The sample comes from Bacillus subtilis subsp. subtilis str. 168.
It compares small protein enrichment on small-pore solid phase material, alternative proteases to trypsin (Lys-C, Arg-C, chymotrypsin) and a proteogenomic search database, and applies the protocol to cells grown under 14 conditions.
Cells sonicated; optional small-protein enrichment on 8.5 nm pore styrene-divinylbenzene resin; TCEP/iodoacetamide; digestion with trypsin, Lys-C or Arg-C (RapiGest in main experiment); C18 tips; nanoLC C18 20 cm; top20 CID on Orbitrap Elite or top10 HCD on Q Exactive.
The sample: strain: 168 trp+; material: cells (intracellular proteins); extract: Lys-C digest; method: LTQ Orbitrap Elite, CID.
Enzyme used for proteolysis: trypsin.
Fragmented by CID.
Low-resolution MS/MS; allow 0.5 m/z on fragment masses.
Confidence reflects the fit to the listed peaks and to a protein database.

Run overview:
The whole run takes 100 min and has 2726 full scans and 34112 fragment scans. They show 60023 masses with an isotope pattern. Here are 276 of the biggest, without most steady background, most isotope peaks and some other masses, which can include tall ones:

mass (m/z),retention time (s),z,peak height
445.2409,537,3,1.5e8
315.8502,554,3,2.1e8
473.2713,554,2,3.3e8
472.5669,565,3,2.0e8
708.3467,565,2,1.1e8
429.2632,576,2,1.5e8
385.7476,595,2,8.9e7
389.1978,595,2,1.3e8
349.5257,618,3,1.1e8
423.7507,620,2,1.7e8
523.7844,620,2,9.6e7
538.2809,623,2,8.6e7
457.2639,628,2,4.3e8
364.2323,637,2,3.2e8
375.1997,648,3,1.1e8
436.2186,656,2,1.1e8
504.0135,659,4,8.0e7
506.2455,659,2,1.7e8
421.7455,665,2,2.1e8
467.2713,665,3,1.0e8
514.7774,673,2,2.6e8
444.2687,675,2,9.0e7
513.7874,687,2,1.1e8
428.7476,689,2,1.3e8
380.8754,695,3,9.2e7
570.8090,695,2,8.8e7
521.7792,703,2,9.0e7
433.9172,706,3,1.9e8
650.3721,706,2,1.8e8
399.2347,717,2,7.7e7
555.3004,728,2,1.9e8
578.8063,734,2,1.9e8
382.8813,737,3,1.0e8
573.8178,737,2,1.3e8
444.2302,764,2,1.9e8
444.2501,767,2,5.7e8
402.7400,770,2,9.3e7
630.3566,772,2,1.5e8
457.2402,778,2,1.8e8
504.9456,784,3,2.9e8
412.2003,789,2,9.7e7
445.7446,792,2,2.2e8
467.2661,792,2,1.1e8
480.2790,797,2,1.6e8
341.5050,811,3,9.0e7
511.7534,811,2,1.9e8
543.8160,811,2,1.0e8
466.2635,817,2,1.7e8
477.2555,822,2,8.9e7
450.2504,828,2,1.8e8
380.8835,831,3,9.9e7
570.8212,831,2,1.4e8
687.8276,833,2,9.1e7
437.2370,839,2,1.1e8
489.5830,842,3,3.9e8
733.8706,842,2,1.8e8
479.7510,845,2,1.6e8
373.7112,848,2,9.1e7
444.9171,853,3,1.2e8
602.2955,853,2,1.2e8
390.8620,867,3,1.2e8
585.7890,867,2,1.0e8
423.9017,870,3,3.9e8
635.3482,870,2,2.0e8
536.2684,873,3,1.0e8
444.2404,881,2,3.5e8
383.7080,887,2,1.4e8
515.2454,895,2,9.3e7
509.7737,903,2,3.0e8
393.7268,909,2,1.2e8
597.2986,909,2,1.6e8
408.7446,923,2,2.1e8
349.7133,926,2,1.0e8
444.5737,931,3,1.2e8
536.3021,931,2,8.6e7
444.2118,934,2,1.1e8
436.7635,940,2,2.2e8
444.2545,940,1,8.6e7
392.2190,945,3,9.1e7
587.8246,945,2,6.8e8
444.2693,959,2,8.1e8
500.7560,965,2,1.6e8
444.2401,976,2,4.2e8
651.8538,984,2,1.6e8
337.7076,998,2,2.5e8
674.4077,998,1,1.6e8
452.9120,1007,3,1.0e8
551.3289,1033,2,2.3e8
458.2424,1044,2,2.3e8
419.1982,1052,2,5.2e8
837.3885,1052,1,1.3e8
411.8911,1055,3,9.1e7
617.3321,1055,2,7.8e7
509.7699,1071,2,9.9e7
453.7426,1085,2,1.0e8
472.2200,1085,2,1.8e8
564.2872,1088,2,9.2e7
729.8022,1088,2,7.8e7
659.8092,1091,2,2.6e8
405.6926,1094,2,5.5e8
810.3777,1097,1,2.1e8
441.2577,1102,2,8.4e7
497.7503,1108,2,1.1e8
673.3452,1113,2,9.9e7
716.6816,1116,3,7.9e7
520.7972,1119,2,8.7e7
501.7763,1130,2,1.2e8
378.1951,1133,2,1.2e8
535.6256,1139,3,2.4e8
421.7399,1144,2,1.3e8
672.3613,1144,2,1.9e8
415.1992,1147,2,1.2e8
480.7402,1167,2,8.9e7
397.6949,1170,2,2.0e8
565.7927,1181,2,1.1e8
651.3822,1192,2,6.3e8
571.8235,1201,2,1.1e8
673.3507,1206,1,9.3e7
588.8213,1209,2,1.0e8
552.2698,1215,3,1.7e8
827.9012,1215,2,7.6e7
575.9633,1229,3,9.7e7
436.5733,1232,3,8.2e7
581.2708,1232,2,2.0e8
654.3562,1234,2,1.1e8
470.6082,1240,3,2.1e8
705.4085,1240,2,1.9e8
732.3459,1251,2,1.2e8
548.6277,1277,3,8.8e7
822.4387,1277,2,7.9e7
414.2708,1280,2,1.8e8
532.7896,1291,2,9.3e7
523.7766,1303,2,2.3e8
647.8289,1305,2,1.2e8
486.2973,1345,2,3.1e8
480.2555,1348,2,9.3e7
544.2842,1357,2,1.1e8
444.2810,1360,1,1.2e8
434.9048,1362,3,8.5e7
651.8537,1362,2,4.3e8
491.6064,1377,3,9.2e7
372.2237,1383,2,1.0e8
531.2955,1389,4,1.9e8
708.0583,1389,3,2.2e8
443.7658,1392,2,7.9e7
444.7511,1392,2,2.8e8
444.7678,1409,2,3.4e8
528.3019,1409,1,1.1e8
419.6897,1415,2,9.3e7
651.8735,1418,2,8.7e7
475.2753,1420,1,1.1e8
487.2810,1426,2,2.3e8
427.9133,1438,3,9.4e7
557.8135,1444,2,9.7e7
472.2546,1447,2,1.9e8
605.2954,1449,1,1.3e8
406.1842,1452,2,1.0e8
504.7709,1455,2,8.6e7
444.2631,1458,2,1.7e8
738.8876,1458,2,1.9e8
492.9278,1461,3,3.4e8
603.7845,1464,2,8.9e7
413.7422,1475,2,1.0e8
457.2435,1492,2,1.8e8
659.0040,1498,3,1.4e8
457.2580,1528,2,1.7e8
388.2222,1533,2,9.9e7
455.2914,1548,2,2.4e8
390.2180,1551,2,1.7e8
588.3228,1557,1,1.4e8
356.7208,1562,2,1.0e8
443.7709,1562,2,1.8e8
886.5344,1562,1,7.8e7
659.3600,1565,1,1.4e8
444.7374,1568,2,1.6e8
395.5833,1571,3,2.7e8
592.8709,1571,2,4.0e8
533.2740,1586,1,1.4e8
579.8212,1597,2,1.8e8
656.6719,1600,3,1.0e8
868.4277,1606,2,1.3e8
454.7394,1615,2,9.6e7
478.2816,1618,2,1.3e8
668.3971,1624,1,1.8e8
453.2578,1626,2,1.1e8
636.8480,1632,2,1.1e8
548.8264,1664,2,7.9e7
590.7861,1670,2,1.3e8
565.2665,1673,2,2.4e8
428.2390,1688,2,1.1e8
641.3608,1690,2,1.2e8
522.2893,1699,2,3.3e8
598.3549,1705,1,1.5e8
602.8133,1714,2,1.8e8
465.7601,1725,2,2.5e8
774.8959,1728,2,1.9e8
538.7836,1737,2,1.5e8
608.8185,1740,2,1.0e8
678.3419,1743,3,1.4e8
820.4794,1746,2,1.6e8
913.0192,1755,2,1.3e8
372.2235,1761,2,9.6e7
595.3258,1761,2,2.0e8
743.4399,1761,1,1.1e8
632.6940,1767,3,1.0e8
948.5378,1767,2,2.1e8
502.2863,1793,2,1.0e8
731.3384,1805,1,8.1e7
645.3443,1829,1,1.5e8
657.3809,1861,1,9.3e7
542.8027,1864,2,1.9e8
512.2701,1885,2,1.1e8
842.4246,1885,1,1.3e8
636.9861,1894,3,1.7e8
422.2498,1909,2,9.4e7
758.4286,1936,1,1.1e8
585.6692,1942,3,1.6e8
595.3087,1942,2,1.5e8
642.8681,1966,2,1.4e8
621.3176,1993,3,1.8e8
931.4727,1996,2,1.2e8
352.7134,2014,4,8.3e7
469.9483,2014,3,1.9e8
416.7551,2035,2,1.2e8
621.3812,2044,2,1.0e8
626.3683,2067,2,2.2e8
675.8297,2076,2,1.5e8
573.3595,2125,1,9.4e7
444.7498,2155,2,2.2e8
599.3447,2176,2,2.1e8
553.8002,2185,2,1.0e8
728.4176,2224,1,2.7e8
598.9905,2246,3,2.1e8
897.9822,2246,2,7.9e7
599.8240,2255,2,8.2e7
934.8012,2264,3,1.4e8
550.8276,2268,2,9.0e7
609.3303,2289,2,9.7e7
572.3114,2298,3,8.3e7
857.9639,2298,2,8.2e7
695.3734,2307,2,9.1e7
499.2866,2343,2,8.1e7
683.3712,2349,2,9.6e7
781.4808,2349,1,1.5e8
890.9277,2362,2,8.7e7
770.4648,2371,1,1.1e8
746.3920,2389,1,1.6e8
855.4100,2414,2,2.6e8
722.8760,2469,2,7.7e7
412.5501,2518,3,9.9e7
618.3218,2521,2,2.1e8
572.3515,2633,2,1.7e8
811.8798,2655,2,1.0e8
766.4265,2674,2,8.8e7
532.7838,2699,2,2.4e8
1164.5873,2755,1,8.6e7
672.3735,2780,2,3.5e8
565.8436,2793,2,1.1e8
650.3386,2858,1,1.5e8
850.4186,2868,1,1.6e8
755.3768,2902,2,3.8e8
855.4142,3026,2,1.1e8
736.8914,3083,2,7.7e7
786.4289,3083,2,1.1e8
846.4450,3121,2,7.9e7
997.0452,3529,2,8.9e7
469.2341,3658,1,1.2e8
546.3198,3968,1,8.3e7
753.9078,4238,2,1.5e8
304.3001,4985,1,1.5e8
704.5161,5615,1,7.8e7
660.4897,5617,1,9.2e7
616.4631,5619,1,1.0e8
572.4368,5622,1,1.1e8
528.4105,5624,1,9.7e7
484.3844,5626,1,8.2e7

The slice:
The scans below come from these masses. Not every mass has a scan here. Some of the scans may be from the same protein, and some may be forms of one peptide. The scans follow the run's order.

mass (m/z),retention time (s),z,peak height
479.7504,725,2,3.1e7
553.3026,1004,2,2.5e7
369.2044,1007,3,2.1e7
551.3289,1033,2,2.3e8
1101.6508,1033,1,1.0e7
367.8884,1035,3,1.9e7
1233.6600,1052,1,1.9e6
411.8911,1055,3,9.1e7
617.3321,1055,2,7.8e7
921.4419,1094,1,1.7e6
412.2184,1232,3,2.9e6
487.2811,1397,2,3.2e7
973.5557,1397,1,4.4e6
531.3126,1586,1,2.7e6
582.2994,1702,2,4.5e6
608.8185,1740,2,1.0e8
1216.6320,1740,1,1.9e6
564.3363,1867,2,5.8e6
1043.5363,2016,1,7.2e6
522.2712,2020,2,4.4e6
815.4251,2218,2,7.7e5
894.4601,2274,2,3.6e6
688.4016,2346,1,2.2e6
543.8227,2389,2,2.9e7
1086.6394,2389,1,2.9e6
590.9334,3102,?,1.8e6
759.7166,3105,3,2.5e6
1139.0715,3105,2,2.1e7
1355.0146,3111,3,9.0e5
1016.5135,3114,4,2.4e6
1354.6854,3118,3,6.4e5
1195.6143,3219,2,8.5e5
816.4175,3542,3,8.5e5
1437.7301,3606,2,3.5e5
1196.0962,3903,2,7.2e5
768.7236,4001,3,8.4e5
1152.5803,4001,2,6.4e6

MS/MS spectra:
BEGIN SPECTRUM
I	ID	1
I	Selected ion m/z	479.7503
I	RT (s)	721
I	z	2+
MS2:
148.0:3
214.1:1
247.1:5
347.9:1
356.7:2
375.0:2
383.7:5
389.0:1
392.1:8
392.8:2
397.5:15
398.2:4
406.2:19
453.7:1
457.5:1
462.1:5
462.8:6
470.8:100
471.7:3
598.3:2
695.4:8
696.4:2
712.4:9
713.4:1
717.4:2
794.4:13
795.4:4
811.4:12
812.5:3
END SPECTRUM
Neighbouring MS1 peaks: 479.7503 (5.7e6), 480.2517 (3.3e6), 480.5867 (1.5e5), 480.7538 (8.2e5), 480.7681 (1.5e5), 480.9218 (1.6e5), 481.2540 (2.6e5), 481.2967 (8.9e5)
Rank 1: QLREANVE [near certain, 99%]
Interpreted peaks:
y1: 148.0
y2: 247.1
y6: 717.4
b3: 398.2
b5: 598.3
b6: 712.4
b6(2+): 356.7
b7: 811.4
b7(2+): 406.2
b6-NH3: 695.4
b7-NH3: 794.4
precursor-H2O(2+): 470.8
b6-NH3 13C: 696.4
b6 13C: 713.4
b7-NH3 13C: 795.4

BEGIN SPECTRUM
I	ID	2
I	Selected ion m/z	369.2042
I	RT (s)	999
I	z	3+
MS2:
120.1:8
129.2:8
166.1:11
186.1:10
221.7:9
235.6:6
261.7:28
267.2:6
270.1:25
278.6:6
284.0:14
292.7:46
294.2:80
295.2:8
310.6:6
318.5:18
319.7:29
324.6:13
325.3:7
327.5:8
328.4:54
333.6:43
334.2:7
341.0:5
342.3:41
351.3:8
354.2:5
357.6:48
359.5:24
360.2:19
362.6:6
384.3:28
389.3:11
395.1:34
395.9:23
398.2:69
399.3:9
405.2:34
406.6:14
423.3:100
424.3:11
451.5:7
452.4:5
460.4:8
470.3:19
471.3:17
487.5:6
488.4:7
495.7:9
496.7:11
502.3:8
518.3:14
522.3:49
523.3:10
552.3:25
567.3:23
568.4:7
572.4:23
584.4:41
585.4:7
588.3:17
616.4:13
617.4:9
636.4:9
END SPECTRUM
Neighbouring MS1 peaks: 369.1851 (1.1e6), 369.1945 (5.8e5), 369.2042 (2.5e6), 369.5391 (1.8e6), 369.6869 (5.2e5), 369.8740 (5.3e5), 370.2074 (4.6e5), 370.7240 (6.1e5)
Rank 1: LREANVEFK [near certain, 99%]
Interpreted peaks:
y2: 294.2
y3: 423.3
y4: 522.3
y4(2+): 261.7
y5: 636.4
y6(2+): 354.2
y8(2+): 496.7
b2: 270.1
b4: 470.3
b4(2+): 235.6
b5: 584.4
b5(2+): 292.7
b6(2+): 342.3
y1-H2O: 129.2
F immonium: 120.1
y3 13C: 424.3
y4 13C: 523.3
b5 13C: 585.4

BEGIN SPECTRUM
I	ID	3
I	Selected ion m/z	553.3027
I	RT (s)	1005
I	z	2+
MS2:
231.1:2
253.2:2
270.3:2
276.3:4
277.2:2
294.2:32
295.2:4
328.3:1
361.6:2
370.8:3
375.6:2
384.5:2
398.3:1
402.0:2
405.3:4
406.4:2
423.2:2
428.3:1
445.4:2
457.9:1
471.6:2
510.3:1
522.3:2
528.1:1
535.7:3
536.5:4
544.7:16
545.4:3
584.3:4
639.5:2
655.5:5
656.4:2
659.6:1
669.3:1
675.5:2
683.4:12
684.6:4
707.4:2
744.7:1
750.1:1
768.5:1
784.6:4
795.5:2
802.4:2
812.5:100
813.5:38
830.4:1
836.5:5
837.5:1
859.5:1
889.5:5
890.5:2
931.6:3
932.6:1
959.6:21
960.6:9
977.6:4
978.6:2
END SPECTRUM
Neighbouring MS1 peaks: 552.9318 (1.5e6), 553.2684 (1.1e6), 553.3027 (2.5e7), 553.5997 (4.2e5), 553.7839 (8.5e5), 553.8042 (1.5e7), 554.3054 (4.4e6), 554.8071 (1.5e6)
Same neutral mass as scan 2, in a different charge state and at about the same time. Recurring here: scan 2's b5, y2 and y3.
Rank 1: LREANVEFK [near certain, 99%]
Interpreted peaks:
y2: 294.2
y3: 423.2
y7: 836.5
b5: 584.3
b6: 683.4
b7: 812.5
b8: 959.6
y2-H2O: 276.3
y3-H2O: 405.3
b7-NH3: 795.5
a6: 655.5
a8: 931.6
b6 13C: 684.6
b7 13C: 813.5
y7 13C: 837.5
b8 13C: 960.6

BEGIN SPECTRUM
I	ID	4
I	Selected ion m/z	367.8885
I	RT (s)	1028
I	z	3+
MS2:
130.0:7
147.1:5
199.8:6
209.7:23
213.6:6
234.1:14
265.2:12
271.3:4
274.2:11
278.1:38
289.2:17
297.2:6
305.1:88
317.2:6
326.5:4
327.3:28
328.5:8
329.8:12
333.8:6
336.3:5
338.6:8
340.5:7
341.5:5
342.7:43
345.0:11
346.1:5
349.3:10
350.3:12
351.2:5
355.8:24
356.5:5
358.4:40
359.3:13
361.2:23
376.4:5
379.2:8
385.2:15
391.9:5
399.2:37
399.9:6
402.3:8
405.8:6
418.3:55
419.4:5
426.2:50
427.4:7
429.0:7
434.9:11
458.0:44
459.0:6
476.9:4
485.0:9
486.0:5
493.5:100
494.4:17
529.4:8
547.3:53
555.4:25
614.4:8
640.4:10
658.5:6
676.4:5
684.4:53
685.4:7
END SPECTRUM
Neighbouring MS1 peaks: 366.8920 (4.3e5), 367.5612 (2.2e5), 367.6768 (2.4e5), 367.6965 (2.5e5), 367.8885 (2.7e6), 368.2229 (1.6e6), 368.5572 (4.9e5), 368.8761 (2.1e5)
Rank 1: KVVVEEIASK [near certain, 99%]
Interpreted peaks:
y1: 147.1
y2: 234.1
y3: 305.1
y4: 418.3
y4(2+): 209.7
y5: 547.3
y5(2+): 274.2
y6: 676.4
b3: 327.3
b4: 426.2
b4(2+): 213.6
b5: 555.4
b5(2+): 278.1
b6: 684.4
b6(2+): 342.7
b7(2+): 399.2
b8(2+): 434.9
y5-H2O(2+): 265.2
y6-H2O(2+): 329.8
y7-H2O(2+): 379.2
y4 13C: 419.4
b4 13C: 427.4
b6 13C: 685.4

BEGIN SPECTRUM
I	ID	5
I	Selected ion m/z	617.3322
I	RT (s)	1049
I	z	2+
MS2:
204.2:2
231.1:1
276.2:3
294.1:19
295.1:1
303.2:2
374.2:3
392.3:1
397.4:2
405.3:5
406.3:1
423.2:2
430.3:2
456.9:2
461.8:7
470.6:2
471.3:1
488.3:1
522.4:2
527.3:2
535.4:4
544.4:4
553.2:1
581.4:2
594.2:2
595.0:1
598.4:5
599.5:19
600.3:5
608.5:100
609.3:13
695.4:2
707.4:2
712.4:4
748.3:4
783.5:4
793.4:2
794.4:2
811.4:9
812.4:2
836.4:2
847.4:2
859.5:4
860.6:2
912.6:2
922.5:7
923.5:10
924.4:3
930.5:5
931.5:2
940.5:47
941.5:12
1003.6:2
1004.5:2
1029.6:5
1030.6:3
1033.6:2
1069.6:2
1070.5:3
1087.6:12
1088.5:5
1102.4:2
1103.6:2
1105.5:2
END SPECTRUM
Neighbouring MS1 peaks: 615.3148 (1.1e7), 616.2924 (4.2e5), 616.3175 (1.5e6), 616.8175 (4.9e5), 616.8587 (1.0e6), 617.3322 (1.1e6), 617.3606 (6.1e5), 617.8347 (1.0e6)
Relative to scan 3, the neutral mass is about 128.06 Da heavier. Shared peaks include scan 3's y2 and y3. Shifted by that mass: scan 3's b5 to 712.4 (b6 here), b6 to 811.4 (b7 here), b7 to 940.5 (b8 here), b8 to 1087.6 (b9 here).
Rank 1: QLREANVEFK [near certain, 99%]
Interpreted peaks:
y2: 294.1
y3: 423.2
b5: 598.4
b6: 712.4
b7: 811.4
b8: 940.5
b9: 1087.6
y2-H2O: 276.2
y3-H2O: 405.3
b6-NH3: 695.4
b7-NH3: 794.4
b8-H2O: 922.5
b8-NH3: 923.5
b9-NH3: 1070.5
a7: 783.5
precursor-H2O(2+): 608.5
y3-H2O 13C: 406.3
b7 13C: 812.4
b8-NH3 13C: 924.4
b8 13C: 941.5

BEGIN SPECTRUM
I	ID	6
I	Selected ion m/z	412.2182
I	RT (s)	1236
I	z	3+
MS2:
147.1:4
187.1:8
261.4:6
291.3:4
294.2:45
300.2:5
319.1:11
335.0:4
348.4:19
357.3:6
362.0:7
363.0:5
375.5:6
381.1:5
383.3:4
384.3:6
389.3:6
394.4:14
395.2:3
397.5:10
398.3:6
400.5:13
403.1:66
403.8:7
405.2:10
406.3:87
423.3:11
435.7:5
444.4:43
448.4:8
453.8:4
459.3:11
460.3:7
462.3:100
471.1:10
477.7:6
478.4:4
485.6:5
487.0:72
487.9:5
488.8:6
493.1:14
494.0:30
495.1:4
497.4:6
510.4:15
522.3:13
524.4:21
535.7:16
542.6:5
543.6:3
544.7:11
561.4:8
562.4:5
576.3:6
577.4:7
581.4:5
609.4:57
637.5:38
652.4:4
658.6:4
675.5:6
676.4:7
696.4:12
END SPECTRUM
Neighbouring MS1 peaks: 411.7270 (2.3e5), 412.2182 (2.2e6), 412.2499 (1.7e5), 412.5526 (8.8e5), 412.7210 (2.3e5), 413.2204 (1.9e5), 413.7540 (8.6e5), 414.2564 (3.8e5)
Against scan 2, this peptide measures about 129.04 Da heavier. The peaks in common include that scan's y2, y3 and y4.
Rank 1: QLREAN(deam)VEFK [very likely, 95%]
Interpreted peaks:
y1: 147.1
y2: 294.2
y3: 423.3
y4: 522.3
y5: 637.5
y5(2+): 319.1
y8(2+): 497.4
b8(2+): 471.1
y3-H2O: 405.2
b4-NH3: 510.4
b6-H2O(2+): 348.4
b8-H2O(2+): 462.3
b9(2+) or y9-H2O(2+): 544.7

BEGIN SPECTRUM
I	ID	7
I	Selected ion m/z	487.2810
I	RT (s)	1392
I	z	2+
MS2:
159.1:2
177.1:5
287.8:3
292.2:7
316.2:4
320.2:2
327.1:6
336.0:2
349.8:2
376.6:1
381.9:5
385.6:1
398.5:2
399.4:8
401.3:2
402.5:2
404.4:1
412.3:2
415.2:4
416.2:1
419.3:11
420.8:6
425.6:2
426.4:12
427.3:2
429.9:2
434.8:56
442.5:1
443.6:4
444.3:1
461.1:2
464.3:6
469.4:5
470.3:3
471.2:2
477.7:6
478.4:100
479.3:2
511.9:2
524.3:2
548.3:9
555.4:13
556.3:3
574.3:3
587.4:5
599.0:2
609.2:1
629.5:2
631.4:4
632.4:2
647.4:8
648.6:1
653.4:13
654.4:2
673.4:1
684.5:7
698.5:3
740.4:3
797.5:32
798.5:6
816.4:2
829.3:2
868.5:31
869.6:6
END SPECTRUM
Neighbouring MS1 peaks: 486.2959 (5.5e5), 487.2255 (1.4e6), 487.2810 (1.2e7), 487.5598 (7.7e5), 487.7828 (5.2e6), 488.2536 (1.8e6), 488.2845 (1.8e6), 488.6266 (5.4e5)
Relative to scan 4, the neutral mass is about 128.10 Da lighter. The peaks in common include that scan's b4, b5, b6, b7(2+) and b8(2+). Shifted by that mass: scan 4's y3 to 177.1 (y2 here), y5 to 419.3 (y4 here), y6 to 548.3 (y5 here).
Rank 1: KVVVEEIAS [near certain, 99%]
Interpreted peaks:
y2: 177.1
y4: 419.3
y5: 548.3
y6: 647.4
b4: 426.4
b5: 555.4
b6: 684.5
b7: 797.5
b7(2+): 399.4
b8: 868.5
b8(2+): 434.8
precursor-H2O(2+): 478.4
b4 13C: 427.3
b5 13C: 556.3
b7 13C: 798.5
b8 13C: 869.6

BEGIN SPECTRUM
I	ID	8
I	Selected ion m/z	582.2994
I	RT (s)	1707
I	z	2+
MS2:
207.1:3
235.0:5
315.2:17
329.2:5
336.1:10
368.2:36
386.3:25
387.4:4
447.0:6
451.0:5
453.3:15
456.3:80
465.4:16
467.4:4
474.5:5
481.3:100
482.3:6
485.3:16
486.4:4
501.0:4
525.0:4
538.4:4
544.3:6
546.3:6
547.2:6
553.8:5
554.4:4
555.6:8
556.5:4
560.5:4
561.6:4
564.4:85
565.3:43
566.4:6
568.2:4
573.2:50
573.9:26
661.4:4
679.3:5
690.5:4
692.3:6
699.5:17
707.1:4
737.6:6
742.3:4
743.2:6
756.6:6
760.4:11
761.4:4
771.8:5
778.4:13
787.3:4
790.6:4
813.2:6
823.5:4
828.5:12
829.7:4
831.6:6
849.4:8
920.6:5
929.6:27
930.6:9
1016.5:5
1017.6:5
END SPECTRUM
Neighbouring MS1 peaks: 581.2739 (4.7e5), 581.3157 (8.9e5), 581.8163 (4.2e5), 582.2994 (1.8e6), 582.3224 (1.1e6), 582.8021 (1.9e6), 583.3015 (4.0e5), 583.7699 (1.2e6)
Rank 1: FSTEDVVAPAK [near certain, 98%]
Interpreted peaks:
y3: 315.2
y4: 386.3
y5: 485.3
y7: 699.5
y8: 828.5
y9: 929.6
y10: 1016.5
b3: 336.1
b6: 679.3
b7: 778.4
b8: 849.4
b10: 1017.6
y4-H2O: 368.2
y5-H2O: 467.4
y9-H2O(2+): 456.3
b6-H2O: 661.4
b7-H2O: 760.4
a2: 207.1
y9(2+) or b4: 465.4
precursor-H2O(2+): 573.2
y4 13C: 387.4
y5 13C: 486.4
b7-H2O 13C: 761.4
y8 13C: 829.7
y9 13C: 930.6

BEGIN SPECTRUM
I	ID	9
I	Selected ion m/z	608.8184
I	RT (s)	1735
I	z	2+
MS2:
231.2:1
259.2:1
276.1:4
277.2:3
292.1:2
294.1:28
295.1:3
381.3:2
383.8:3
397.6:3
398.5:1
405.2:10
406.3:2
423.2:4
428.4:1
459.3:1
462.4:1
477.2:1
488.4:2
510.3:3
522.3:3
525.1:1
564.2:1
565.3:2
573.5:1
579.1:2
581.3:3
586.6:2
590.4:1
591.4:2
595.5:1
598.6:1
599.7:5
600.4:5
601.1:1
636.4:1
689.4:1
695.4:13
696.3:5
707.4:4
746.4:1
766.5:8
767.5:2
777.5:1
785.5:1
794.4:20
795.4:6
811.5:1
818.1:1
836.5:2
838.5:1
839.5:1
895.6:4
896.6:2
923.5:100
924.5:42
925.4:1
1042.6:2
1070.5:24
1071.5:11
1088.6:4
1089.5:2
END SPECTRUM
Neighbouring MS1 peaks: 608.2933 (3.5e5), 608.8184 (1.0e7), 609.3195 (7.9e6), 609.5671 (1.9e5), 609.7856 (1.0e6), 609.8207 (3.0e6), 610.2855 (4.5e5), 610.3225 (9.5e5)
Against scan 5, this peptide measures about 17.03 Da lighter. The peaks in common include that scan's y2 and y3. Shifted by that mass: scan 5's b5 to 581.3, b6 to 695.4, b7 to 794.4, b8 to 923.5, b9 to 1070.5.
Rank 1: (pyro)-QLREANVEFK [near certain, 99%]
Interpreted peaks:
y2: 294.1
y3: 423.2
y4: 522.3
y6: 707.4
y7: 836.5
b4: 510.3
b5: 581.3
b6: 695.4
b7: 794.4
b8: 923.5
b9: 1070.5
y2-H2O: 276.1
y3-H2O: 405.2
y9-NH3: 1088.6
a7: 766.5
a8: 895.6
b6 13C: 696.3
b7 13C: 795.4
b8 13C: 924.5
b9 13C: 1071.5
y9-NH3 13C: 1089.5

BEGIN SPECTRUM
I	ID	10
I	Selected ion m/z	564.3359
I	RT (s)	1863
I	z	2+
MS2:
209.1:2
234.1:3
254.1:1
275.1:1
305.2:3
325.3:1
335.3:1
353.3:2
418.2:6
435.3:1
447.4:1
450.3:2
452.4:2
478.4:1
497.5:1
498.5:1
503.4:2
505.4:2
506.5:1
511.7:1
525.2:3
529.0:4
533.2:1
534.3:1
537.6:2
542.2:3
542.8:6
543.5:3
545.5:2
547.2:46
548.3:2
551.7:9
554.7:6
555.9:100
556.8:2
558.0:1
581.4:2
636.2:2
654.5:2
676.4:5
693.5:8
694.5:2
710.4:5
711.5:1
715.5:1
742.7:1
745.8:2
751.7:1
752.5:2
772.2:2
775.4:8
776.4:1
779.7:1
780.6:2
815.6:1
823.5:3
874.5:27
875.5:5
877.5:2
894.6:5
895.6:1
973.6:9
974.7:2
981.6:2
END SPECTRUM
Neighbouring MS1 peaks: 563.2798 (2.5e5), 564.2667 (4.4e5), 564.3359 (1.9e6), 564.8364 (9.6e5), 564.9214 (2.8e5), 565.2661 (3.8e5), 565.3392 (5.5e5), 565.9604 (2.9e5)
Compared with scan 4, this peptide measures about 26.01 Da heavier. Shared peaks include that scan's y2, y3, y4, y5 and y6. Moved by the same mass: scan 4's b3 to 353.3, b6 to 710.4.
Rank 1: (+26)-KVVVEEIASK [likely, 80%]
Interpreted peaks:
y2: 234.1
y3: 305.2
y4: 418.2
y5: 547.2
y6: 676.4
y7: 775.4
y8: 874.5
y9: 973.6
b3: 353.3
b6: 710.4
b7: 823.5
b8: 894.6
b9: 981.6
b6-NH3: 693.5
y5 13C: 548.3
b6-NH3 13C: 694.5
b6 13C: 711.5
y7 13C: 776.4
y8 13C: 875.5
b8 13C: 895.6
y9 13C: 974.7

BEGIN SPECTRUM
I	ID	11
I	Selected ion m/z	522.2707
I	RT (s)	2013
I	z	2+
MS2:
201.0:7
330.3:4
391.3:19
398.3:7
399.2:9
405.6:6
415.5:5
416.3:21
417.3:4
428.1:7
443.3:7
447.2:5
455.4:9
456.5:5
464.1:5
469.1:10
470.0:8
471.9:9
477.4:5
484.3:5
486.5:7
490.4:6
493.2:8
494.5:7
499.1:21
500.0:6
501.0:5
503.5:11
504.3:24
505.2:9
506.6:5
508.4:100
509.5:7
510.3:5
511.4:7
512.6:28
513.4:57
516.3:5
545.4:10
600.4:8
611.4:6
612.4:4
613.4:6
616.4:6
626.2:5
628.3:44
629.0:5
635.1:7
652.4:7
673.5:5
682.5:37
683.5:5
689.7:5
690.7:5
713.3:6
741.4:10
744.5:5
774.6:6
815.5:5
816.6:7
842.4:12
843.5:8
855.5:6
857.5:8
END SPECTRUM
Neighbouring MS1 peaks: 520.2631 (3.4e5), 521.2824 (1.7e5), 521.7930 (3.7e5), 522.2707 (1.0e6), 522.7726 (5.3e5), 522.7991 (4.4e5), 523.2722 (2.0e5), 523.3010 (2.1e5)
Rank 1: AVEQAELNGL [near certain, 99%]
Interpreted peaks:
y4: 416.3
y5: 545.4
y6: 616.4
b4: 428.1
b6: 628.3
b7: 741.4
y4-H2O: 398.3
y4-NH3: 399.2
precursor-H2O(2+): 513.4
y4 13C: 417.3

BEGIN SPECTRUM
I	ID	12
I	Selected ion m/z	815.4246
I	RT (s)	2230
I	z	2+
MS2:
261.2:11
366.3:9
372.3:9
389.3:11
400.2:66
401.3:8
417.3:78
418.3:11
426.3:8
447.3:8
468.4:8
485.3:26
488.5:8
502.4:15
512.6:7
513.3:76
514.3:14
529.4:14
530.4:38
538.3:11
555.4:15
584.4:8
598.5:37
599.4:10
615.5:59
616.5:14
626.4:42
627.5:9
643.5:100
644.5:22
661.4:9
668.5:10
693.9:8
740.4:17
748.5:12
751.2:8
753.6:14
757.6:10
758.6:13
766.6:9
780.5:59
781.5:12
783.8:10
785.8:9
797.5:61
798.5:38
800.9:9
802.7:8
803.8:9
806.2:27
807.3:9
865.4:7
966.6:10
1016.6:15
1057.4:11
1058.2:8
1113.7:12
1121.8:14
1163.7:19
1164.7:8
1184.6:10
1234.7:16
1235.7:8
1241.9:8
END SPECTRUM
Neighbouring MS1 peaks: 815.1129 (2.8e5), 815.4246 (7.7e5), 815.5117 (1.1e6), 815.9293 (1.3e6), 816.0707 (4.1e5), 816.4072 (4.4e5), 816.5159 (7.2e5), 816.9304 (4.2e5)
Rank 1: PNAIAFSTEDVVAPAK [likely, 65%]
Interpreted peaks:
y5: 485.3
y6: 584.4
y10: 1016.6
y11: 1163.7
y12: 1234.7
y5-NH3: 468.4
y11 13C: 1164.7
y12 13C: 1235.7

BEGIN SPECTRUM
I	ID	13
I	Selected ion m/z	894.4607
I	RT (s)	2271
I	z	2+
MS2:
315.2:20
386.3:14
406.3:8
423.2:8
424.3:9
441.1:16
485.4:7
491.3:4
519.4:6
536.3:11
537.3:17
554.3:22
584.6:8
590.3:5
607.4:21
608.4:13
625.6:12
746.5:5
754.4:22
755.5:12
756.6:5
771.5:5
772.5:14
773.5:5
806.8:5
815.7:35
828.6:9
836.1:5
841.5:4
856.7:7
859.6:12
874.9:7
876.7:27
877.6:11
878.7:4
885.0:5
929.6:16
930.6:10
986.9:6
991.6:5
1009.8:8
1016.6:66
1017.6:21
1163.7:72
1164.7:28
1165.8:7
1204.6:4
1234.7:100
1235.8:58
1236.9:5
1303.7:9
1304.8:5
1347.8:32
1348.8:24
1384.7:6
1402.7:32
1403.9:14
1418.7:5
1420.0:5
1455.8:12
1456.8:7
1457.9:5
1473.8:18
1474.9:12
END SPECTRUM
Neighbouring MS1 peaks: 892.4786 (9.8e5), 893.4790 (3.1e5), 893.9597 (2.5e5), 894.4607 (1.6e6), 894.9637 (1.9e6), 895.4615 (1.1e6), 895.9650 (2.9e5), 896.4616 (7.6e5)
Compared with scan 8, this peptide measures about 624.32 Da heavier. Recurring here: that scan's y3, y4, y5, y8, y9 and y10. Shifted by that mass: scan 8's b6 to 1303.7 (b13 here), b7 to 1402.7 (b14 here), b8 to 1473.8 (b15 here).
Rank 1: TGPNAIAFSTEDVVAPAK [near certain, 99%]
Interpreted peaks:
y3: 315.2
y4: 386.3
y5: 485.4
y6: 584.6
y8: 828.6
y9: 929.6
y10: 1016.6
y11: 1163.7
y12: 1234.7
y13: 1347.8
y14: 1418.7
y16(2+): 815.7
b5: 441.1
b6: 554.3
b7: 625.6
b8: 772.5
b9: 859.6
b12: 1204.6
b13: 1303.7
b14: 1402.7
b15: 1473.8
b5-H2O: 423.2
b5-NH3: 424.3
b6-H2O: 536.3
b6-NH3: 537.3
b7-H2O: 607.4
b8-H2O: 754.4
b9-H2O: 841.5
b14-H2O: 1384.7
b15-H2O: 1455.8
b8 13C: 773.5
y9 13C: 930.6
y10 13C: 1017.6
y11 13C: 1164.7
y12 13C: 1235.8
b13 13C: 1304.8
y13 13C: 1348.8
b14 13C: 1403.9
b15 13C: 1474.9

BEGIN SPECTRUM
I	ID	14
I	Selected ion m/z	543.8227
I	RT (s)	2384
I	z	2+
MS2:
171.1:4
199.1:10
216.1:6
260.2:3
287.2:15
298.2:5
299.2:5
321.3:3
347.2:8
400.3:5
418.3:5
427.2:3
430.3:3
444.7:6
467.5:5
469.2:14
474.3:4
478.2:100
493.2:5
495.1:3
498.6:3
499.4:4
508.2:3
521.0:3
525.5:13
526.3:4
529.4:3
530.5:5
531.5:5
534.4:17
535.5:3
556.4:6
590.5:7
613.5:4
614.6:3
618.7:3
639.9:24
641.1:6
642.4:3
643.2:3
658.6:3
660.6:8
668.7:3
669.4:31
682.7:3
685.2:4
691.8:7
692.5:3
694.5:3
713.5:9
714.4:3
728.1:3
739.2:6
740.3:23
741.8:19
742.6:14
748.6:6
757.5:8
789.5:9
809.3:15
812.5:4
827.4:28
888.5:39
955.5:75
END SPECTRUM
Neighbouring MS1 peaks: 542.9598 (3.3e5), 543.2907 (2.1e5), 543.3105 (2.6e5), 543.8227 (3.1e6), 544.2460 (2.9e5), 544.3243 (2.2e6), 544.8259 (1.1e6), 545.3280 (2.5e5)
Rank 1: VVVEEIASKL [near certain, 99%]
Interpreted peaks:
y2: 260.2
y3: 347.2
y4: 418.3
y5: 531.5
y6: 660.6
y7: 789.5
y8: 888.5
b2: 199.1
b3: 298.2
b4: 427.2
b5: 556.4
b6: 669.4
b7: 740.3
b8: 827.4
b9: 955.5
b9(2+): 478.2
y4-H2O: 400.3
y6-H2O: 642.4
b8-H2O: 809.3
a2: 171.1

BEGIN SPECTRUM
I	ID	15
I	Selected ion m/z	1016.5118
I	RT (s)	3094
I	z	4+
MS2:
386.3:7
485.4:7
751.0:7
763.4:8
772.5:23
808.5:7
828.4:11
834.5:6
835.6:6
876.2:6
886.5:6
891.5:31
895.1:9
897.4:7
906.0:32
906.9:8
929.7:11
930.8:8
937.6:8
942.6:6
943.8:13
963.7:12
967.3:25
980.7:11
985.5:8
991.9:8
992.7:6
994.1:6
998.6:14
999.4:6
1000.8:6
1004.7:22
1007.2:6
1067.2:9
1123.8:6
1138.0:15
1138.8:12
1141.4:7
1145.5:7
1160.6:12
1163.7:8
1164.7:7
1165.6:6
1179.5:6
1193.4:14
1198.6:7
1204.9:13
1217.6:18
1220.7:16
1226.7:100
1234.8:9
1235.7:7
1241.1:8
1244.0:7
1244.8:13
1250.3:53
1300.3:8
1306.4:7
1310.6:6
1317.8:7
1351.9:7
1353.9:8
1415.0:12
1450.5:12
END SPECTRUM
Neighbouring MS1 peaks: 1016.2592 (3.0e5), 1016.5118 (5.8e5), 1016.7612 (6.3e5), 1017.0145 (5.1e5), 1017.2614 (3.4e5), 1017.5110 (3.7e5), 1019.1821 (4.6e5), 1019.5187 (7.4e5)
Rank 1: NTMTRRAVEQAELNGLNDFLTGPN(deam)AIAFSTEDVVAPAK selected as M+1 [toss-up, 40%]; or NTMTRRAVEQAELN(deam)GLNDFLTGPN(deam)AIAFSTEDVVAPAK [long shot, 15%]; or NTMTRRAVEQ(deam)AELNGLNDFLTGPNAIAFSTEDVVAPAK selected as M+1 [long shot, 10%]; or NTMTRRAVEQAELN(deam)GLN(deam)DFLTGPNAIAFSTEDVVAPAK [long shot, 10%]
Interpreted peaks for the leading candidate:
y4: 386.3
y5: 485.4
y8: 828.4
y9: 929.7
y11: 1163.7
y12: 1234.8
y18(2+): 895.1
b13(2+): 751.0
b20(2+): 1138.0
b25(3+): 906.0
b26(2+): 1415.0
b26(3+): 943.8
b27(2+): 1450.5
b27(3+): 967.3
b32(3+): 1160.6
b33(3+): 1193.4
b34(3+): 1226.7
b35(3+): 1250.3
y12-NH3: 1217.6
y10-H2O or b18-H2O(2+): 998.6
y9 13C: 930.8
y11 13C: 1164.7
y12 13C: 1235.7

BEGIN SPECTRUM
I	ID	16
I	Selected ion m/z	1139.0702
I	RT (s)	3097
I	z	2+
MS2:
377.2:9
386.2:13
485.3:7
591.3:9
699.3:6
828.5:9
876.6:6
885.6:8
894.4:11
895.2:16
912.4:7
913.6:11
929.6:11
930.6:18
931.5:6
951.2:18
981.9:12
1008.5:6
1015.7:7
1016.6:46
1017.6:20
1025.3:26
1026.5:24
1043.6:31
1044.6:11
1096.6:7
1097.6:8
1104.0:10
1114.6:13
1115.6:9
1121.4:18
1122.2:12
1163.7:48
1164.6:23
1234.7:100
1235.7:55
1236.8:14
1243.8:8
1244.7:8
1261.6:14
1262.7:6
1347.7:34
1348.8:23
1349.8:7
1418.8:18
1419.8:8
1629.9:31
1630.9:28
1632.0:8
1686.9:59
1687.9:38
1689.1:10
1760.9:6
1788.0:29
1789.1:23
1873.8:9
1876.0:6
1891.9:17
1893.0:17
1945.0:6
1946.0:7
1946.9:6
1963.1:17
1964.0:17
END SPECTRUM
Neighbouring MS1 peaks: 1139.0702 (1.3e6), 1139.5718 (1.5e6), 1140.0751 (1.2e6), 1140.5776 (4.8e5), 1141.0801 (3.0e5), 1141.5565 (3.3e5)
Against scan 13, the neutral mass is about 489.22 Da heavier. The peaks in common include scan 13's y5, y8, y9, y10, y11, y12, y13 and y14. Moved by the same mass: scan 13's b5 to 930.6 (b9 here), b6 to 1043.6 (b10 here), b7 to 1114.6 (b11 here), b8 to 1261.6 (b12 here), b14 to 1891.9 (b18 here).
Rank 1: NDFLTGPNAIAFSTEDVVAPAK [near certain, 99%]
Interpreted peaks:
y4: 386.2
y5: 485.3
y7: 699.3
y8: 828.5
y9: 929.6
y10: 1016.6
y11: 1163.7
y12: 1234.7
y13: 1347.7
y14: 1418.8
y16: 1629.9
y17: 1686.9
y18: 1788.0
y19(2+): 951.2
b3: 377.2
b5: 591.3
b9: 930.6
b10: 1043.6
b11: 1114.6
b12: 1261.6
b18: 1891.9
b19: 1963.1
y18-H2O(2+): 885.6
b9-H2O: 912.4
b9-NH3: 913.6
b10-NH3: 1026.5
b11-H2O: 1096.6
b11-NH3: 1097.6
b12-H2O: 1243.8
b12-NH3: 1244.7
b19-H2O: 1945.0
b9 13C: 931.5
y10 13C: 1017.6
b10 13C: 1044.6
b11 13C: 1115.6
y11 13C: 1164.6
y12 13C: 1235.7
b12 13C: 1262.7
y14 13C: 1419.8
y16 13C: 1630.9
y17 13C: 1687.9
y18 13C: 1789.1
b18 13C: 1893.0
b19 13C: 1964.0

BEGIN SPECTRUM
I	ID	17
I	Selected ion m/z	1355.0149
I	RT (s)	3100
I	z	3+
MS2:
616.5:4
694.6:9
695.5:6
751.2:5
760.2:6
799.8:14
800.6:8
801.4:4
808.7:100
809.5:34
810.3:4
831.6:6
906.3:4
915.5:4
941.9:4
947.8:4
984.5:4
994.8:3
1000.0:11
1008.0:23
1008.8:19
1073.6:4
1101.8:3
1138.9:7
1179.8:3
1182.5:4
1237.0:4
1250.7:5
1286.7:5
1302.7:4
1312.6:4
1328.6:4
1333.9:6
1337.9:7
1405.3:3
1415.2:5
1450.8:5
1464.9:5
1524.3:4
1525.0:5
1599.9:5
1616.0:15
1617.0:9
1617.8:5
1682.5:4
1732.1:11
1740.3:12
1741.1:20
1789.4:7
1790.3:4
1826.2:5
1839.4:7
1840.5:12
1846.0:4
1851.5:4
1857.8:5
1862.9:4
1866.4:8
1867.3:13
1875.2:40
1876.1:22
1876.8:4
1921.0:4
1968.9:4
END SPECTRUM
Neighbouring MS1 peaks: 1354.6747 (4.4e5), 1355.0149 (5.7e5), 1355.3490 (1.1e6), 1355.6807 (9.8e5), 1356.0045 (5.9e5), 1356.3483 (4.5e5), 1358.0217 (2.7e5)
Rank 1: NTMTRRAVEQAELN(deam)GLNDFLTGPN(deam)AIAFSTEDVVAPAK [long shot, 25%]; or NTMTRRAVEQ(deam)AELN(deam)GLNDFLTGPNAIAFSTEDVVAPAK [long shot, 15%]; or N(deam)TMTRRAVEQAELN(deam)GLNDFLTGPNAIAFSTEDVVAPAK [long shot, 10%]; or NTMTRRAVEQAELN(deam)GLN(deam)DFLTGPNAIAFSTEDVVAPAK [long shot, 10%]
Interpreted peaks for the leading candidate:
b7: 831.6
b12(2+): 694.6
b13(2+): 751.2
b14: 1616.0
b14(2+): 808.7
b18(2+): 1008.0
b27(2+): 1450.8
b32(2+): 1740.3
b35(2+): 1875.2
b14-H2O(2+): 799.8

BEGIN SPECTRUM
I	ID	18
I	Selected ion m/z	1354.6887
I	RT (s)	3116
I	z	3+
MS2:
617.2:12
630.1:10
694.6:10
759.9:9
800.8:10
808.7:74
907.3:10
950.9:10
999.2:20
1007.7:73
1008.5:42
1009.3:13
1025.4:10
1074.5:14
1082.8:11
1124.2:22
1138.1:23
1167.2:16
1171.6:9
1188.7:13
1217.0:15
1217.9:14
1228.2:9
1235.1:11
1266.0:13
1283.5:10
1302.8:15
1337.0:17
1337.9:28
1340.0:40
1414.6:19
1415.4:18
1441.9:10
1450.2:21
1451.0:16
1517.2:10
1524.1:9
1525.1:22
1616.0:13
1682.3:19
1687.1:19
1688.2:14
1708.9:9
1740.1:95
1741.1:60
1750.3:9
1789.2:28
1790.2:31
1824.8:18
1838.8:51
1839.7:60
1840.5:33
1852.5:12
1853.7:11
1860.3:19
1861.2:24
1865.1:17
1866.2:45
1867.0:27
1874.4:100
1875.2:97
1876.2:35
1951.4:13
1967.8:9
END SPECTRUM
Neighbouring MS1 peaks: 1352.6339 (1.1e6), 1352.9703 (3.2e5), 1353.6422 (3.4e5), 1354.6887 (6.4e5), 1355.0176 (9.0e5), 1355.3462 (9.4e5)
Rank 1: NTMTRRAVEQAELN(deam)GLNDFLTGPNAIAFSTEDVVAPAK [likely, 65%]; or NTMTRRAVEQ(deam)AELNGLNDFLTGPNAIAFSTEDVVAPAK [long shot, 10%]; or N(deam)TMTRRAVEQAELNGLNDFLTGPNAIAFSTEDVVAPAK [long shot, 10%]
Interpreted peaks for the leading candidate:
y17: 1687.1
b11(2+): 630.1
b12(2+): 694.6
b14(2+): 808.7
b20(2+): 1138.1
b21(2+): 1188.7
b22(2+): 1217.0
b23(2+): 1266.0
b26(2+): 1414.6
b27(2+): 1450.2
b28(2+): 1524.1
b31(2+): 1682.3
b32(2+): 1740.1
b33(2+): 1789.2
b34(2+): 1838.8
b35(2+): 1874.4
y19(2+) or b17(2+): 950.9
y17 13C: 1688.2

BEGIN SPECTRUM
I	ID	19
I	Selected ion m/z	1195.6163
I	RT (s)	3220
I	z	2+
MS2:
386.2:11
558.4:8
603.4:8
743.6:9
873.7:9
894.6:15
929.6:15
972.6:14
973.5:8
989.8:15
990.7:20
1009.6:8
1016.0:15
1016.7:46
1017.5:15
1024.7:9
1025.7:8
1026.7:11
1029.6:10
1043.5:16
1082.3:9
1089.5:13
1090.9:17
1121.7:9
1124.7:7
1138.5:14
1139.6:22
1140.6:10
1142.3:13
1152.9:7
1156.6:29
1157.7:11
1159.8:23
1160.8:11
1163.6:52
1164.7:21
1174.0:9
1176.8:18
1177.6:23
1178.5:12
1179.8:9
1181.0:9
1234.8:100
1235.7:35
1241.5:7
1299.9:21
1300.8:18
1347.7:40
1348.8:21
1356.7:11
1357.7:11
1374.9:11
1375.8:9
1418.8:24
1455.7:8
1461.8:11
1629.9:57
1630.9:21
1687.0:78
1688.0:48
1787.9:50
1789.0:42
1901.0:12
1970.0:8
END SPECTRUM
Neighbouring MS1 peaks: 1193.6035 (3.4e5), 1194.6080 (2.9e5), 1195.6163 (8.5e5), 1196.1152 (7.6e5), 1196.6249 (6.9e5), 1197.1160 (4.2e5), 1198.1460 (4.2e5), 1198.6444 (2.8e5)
Compared with scan 16, the neutral mass is about 113.09 Da heavier. Recurring here: scan 16's y10, y11, y12, y13, y14, y16, y17 and y18. Shifted by that mass: scan 16's b9 to 1043.5 (b10 here), b10 to 1156.6 (b11 here).
Rank 1: LNDFLTGPNAIAFSTEDVVAPAK [near certain, 99%]
Interpreted peaks:
y4: 386.2
y9: 929.6
y10: 1016.7
y11: 1163.6
y12: 1234.8
y13: 1347.7
y14: 1418.8
y16: 1629.9
y17: 1687.0
y18: 1787.9
y18(2+): 894.6
y19: 1901.0
y20(2+): 1024.7
y21(2+): 1082.3
b5: 603.4
b9: 972.6
b10: 1043.5
b11: 1156.6
b14: 1461.8
b11-H2O: 1138.5
b11-NH3: 1139.6
b13-H2O: 1356.7
b9 13C: 973.5
b11-NH3 13C: 1140.6
b11 13C: 1157.7
y11 13C: 1164.7
y12 13C: 1235.7
y13 13C: 1348.8
y16 13C: 1630.9
y17 13C: 1688.0
y18 13C: 1789.0

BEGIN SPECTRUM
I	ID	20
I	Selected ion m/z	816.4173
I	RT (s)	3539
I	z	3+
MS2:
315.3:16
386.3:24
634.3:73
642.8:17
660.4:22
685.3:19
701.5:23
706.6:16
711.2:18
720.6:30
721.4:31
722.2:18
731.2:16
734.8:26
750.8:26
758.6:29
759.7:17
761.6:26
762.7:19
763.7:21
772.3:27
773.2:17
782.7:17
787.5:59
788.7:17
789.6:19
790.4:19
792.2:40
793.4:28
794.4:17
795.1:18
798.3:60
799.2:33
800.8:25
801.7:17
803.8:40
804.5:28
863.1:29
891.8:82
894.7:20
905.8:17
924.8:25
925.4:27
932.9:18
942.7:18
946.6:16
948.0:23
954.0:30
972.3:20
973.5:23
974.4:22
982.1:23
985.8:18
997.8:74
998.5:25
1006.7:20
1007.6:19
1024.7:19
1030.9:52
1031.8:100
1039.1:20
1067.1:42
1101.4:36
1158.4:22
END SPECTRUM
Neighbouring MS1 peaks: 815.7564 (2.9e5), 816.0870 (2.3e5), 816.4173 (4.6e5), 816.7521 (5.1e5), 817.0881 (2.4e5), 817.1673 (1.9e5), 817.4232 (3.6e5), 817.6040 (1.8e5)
Against scan 19, the neutral mass is about 57.01 Da heavier. Shared peaks include that scan's y4, y18(2+) and y20(2+). Shifted by that mass: scan 19's b5 to 660.4 (b6 here).
Rank 1: GLNDFLTGPNAIAFSTEDVVAPAK [toss-up, 60%]
Interpreted peaks:
y3: 315.3
y4: 386.3
y18(2+): 894.7
y20(2+): 1024.7
b6: 660.4
b7: 761.6
b13(2+): 642.8
b19(2+): 982.1
b20(2+): 1031.8
b21(2+): 1067.1

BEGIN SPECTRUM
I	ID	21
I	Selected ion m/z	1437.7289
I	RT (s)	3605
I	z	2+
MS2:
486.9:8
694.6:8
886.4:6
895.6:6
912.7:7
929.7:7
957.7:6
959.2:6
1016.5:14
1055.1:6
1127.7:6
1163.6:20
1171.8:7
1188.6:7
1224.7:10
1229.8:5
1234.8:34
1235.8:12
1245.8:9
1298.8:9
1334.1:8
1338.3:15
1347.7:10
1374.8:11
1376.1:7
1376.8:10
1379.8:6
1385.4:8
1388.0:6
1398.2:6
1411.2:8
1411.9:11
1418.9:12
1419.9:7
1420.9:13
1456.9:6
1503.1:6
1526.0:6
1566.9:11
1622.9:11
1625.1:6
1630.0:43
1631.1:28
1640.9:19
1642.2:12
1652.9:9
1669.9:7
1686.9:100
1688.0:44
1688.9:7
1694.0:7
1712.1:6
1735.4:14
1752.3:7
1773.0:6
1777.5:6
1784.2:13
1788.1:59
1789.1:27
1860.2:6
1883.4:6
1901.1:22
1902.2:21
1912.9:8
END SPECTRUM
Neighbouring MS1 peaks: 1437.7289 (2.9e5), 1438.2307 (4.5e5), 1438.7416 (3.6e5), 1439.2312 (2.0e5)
Against scan 19, the neutral mass is about 484.23 Da heavier. The peaks in common include that scan's y11, y12, y13, y14, y16, y17, y18 and y19. Shifted by that mass: scan 19's b9 to 1456.9 (b14 here), b11 to 1640.9 (b16 here).
Rank 1: AELNGLNDFLTGPNAIAFSTEDVVAPAK [very likely, 90%]
Interpreted peaks:
y9: 929.7
y10: 1016.5
y11: 1163.6
y12: 1234.8
y13: 1347.7
y14: 1418.9
y16: 1630.0
y17: 1686.9
y18: 1788.1
y19: 1901.1
b11: 1188.6
b12: 1245.8
b14: 1456.9
b16: 1640.9
b17: 1712.1
y9-NH3: 912.7
y17-NH3: 1669.9
b7-H2O: 694.6
b9-NH3: 957.7
b11-NH3: 1171.8
b16-H2O: 1622.9
b17-H2O: 1694.0
y12 13C: 1235.8
y14 13C: 1419.9
y16 13C: 1631.1
y17 13C: 1688.0
y18 13C: 1789.1
y19 13C: 1902.2

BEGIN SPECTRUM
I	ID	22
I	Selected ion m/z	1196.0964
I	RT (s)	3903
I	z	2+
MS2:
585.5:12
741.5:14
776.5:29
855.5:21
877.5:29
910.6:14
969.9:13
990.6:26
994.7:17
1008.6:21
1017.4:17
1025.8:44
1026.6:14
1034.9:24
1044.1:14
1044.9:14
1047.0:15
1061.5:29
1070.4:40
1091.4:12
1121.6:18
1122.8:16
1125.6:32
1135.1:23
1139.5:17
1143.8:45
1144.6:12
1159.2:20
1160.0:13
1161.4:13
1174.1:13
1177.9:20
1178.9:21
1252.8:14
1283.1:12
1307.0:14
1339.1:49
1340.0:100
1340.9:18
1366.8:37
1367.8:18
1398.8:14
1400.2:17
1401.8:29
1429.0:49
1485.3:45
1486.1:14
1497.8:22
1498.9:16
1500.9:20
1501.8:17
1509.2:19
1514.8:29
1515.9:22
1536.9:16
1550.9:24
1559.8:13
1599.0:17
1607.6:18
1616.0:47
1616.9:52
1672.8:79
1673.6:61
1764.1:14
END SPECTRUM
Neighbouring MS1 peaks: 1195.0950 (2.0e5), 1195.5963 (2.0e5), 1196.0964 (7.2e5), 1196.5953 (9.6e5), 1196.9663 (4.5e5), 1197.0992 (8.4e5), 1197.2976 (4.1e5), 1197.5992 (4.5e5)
Rank 1: AVEQAELNGLNDFLTGPNAIAFS [very likely, 90%]
Interpreted peaks:
y8: 776.5
y9: 877.5
y10: 990.6
y12: 1252.8
y13: 1366.8
y15: 1536.9
y17: 1764.1
b7: 741.5
b8: 855.5
b10: 1025.8
b11: 1139.5
b13: 1401.8
b14: 1514.8
b15: 1616.0
b16: 1672.8
b10-NH3: 1008.6
b11-H2O: 1121.6
b14-NH3: 1497.8
b15-NH3: 1599.0
b10 13C: 1026.6
b11-H2O 13C: 1122.8
y13 13C: 1367.8
b14-NH3 13C: 1498.9
b14 13C: 1515.9
b15 13C: 1616.9

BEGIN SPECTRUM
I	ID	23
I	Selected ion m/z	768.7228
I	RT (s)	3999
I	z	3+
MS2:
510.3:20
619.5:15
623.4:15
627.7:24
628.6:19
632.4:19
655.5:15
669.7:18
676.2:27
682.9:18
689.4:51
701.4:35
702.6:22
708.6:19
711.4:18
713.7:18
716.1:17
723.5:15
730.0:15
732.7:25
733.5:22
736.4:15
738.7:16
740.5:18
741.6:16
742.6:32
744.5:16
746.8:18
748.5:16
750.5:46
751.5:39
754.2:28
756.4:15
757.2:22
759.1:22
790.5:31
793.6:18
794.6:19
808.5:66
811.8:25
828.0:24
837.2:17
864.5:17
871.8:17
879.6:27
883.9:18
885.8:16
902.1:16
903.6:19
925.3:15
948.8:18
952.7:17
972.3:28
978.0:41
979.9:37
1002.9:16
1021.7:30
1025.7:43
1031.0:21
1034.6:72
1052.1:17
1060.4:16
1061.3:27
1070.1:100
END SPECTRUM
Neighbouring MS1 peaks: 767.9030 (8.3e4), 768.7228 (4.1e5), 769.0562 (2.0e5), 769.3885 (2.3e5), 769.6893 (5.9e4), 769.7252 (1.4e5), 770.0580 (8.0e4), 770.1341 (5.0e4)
Compared with scan 22, the neutral mass is about 87.03 Da lighter. Shared peaks include that scan's b10. Moved by the same mass: scan 22's y8 to 689.4 (y7 here), y9 to 790.5 (y8 here), y10 to 903.6 (y9 here).
Rank 1: AVEQAELNGLNDFLTGPNAIAF [very likely, 90%]
Interpreted peaks:
y6: 632.4
y7: 689.4
y8: 790.5
y9: 903.6
b10: 1025.7
b13(2+): 701.4
b15(2+): 808.5
b16(2+): 837.2
b17(2+): 885.8
b19(2+): 978.0
b20(2+): 1034.6
b21(2+): 1070.1

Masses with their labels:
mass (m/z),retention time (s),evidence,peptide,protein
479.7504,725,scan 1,QLREANVE,rplJ
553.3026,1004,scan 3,LREANVEFK,rplJ
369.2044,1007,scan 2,LREANVEFK,rplJ
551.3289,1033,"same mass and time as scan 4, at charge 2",KVVVEEIASK,rplJ
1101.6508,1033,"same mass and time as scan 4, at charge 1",KVVVEEIASK,rplJ
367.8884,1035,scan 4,KVVVEEIASK,rplJ
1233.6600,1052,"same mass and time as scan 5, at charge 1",QLREANVEFK,rplJ
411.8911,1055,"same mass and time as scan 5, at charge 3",QLREANVEFK,rplJ
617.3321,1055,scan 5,QLREANVEFK,rplJ
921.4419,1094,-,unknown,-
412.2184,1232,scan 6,QLREAN(deam)VEFK,rplJ
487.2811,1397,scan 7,KVVVEEIAS,rplJ
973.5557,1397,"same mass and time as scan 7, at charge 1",KVVVEEIAS,rplJ
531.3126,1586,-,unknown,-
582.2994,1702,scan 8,FSTEDVVAPAK,rplJ
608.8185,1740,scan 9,(pyro)-QLREANVEFK,rplJ
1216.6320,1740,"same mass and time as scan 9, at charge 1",(pyro)-QLREANVEFK,rplJ
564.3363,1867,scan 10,(+26)-KVVVEEIASK (uncertain),"rplJ, if the peptide is right"
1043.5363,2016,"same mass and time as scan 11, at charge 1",AVEQAELNGL,rplJ
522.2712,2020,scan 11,AVEQAELNGL,rplJ
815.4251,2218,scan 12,PNAIAFSTEDVVAPAK (uncertain),"rplJ, if the peptide is right"
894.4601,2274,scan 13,TGPNAIAFSTEDVVAPAK,rplJ
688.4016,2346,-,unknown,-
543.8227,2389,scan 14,VVVEEIASKL,rplJ
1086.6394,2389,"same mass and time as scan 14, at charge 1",VVVEEIASKL,rplJ
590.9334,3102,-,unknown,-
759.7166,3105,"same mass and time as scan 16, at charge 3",NDFLTGPNAIAFSTEDVVAPAK,rplJ
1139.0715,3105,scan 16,NDFLTGPNAIAFSTEDVVAPAK,rplJ
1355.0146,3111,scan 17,NTMTRRAVEQAELN(deam)GLNDFLTGPN(deam)AIAFSTEDVVAPAK (only a guess),"rplJ, if the peptide is right"
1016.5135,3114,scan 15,NTMTRRAVEQAELNGLNDFLTGPN(deam)AIAFSTEDVVAPAK selected as M+1 (only a guess),"rplJ, if the peptide is right"
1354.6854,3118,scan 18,NTMTRRAVEQAELN(deam)GLNDFLTGPNAIAFSTEDVVAPAK (site uncertain),rplJ
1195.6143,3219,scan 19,LNDFLTGPNAIAFSTEDVVAPAK,rplJ
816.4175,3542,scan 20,GLNDFLTGPNAIAFSTEDVVAPAK (uncertain),"rplJ, if the peptide is right"
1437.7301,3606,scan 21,AELNGLNDFLTGPNAIAFSTEDVVAPAK,rplJ
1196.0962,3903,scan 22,AVEQAELNGLNDFLTGPNAIAFS,rplJ
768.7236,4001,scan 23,AVEQAELNGLNDFLTGPNAIAF,rplJ
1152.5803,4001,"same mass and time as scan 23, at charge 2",AVEQAELNGLNDFLTGPNAIAF,rplJ

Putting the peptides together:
- Scans 1, 2, 3, 4, 5, 6, 7, 8, 9, 11, 13, 14, 16, 18, 19, 21, 22 and 23: 15 peptides of Large ribosomal subunit protein uL10 (rplJ, P42923). These scans cover residues 9-19, 44-53 and 57-94 of its 166 residues. Scans 10, 12, 15, 17 and 20 may belong here too.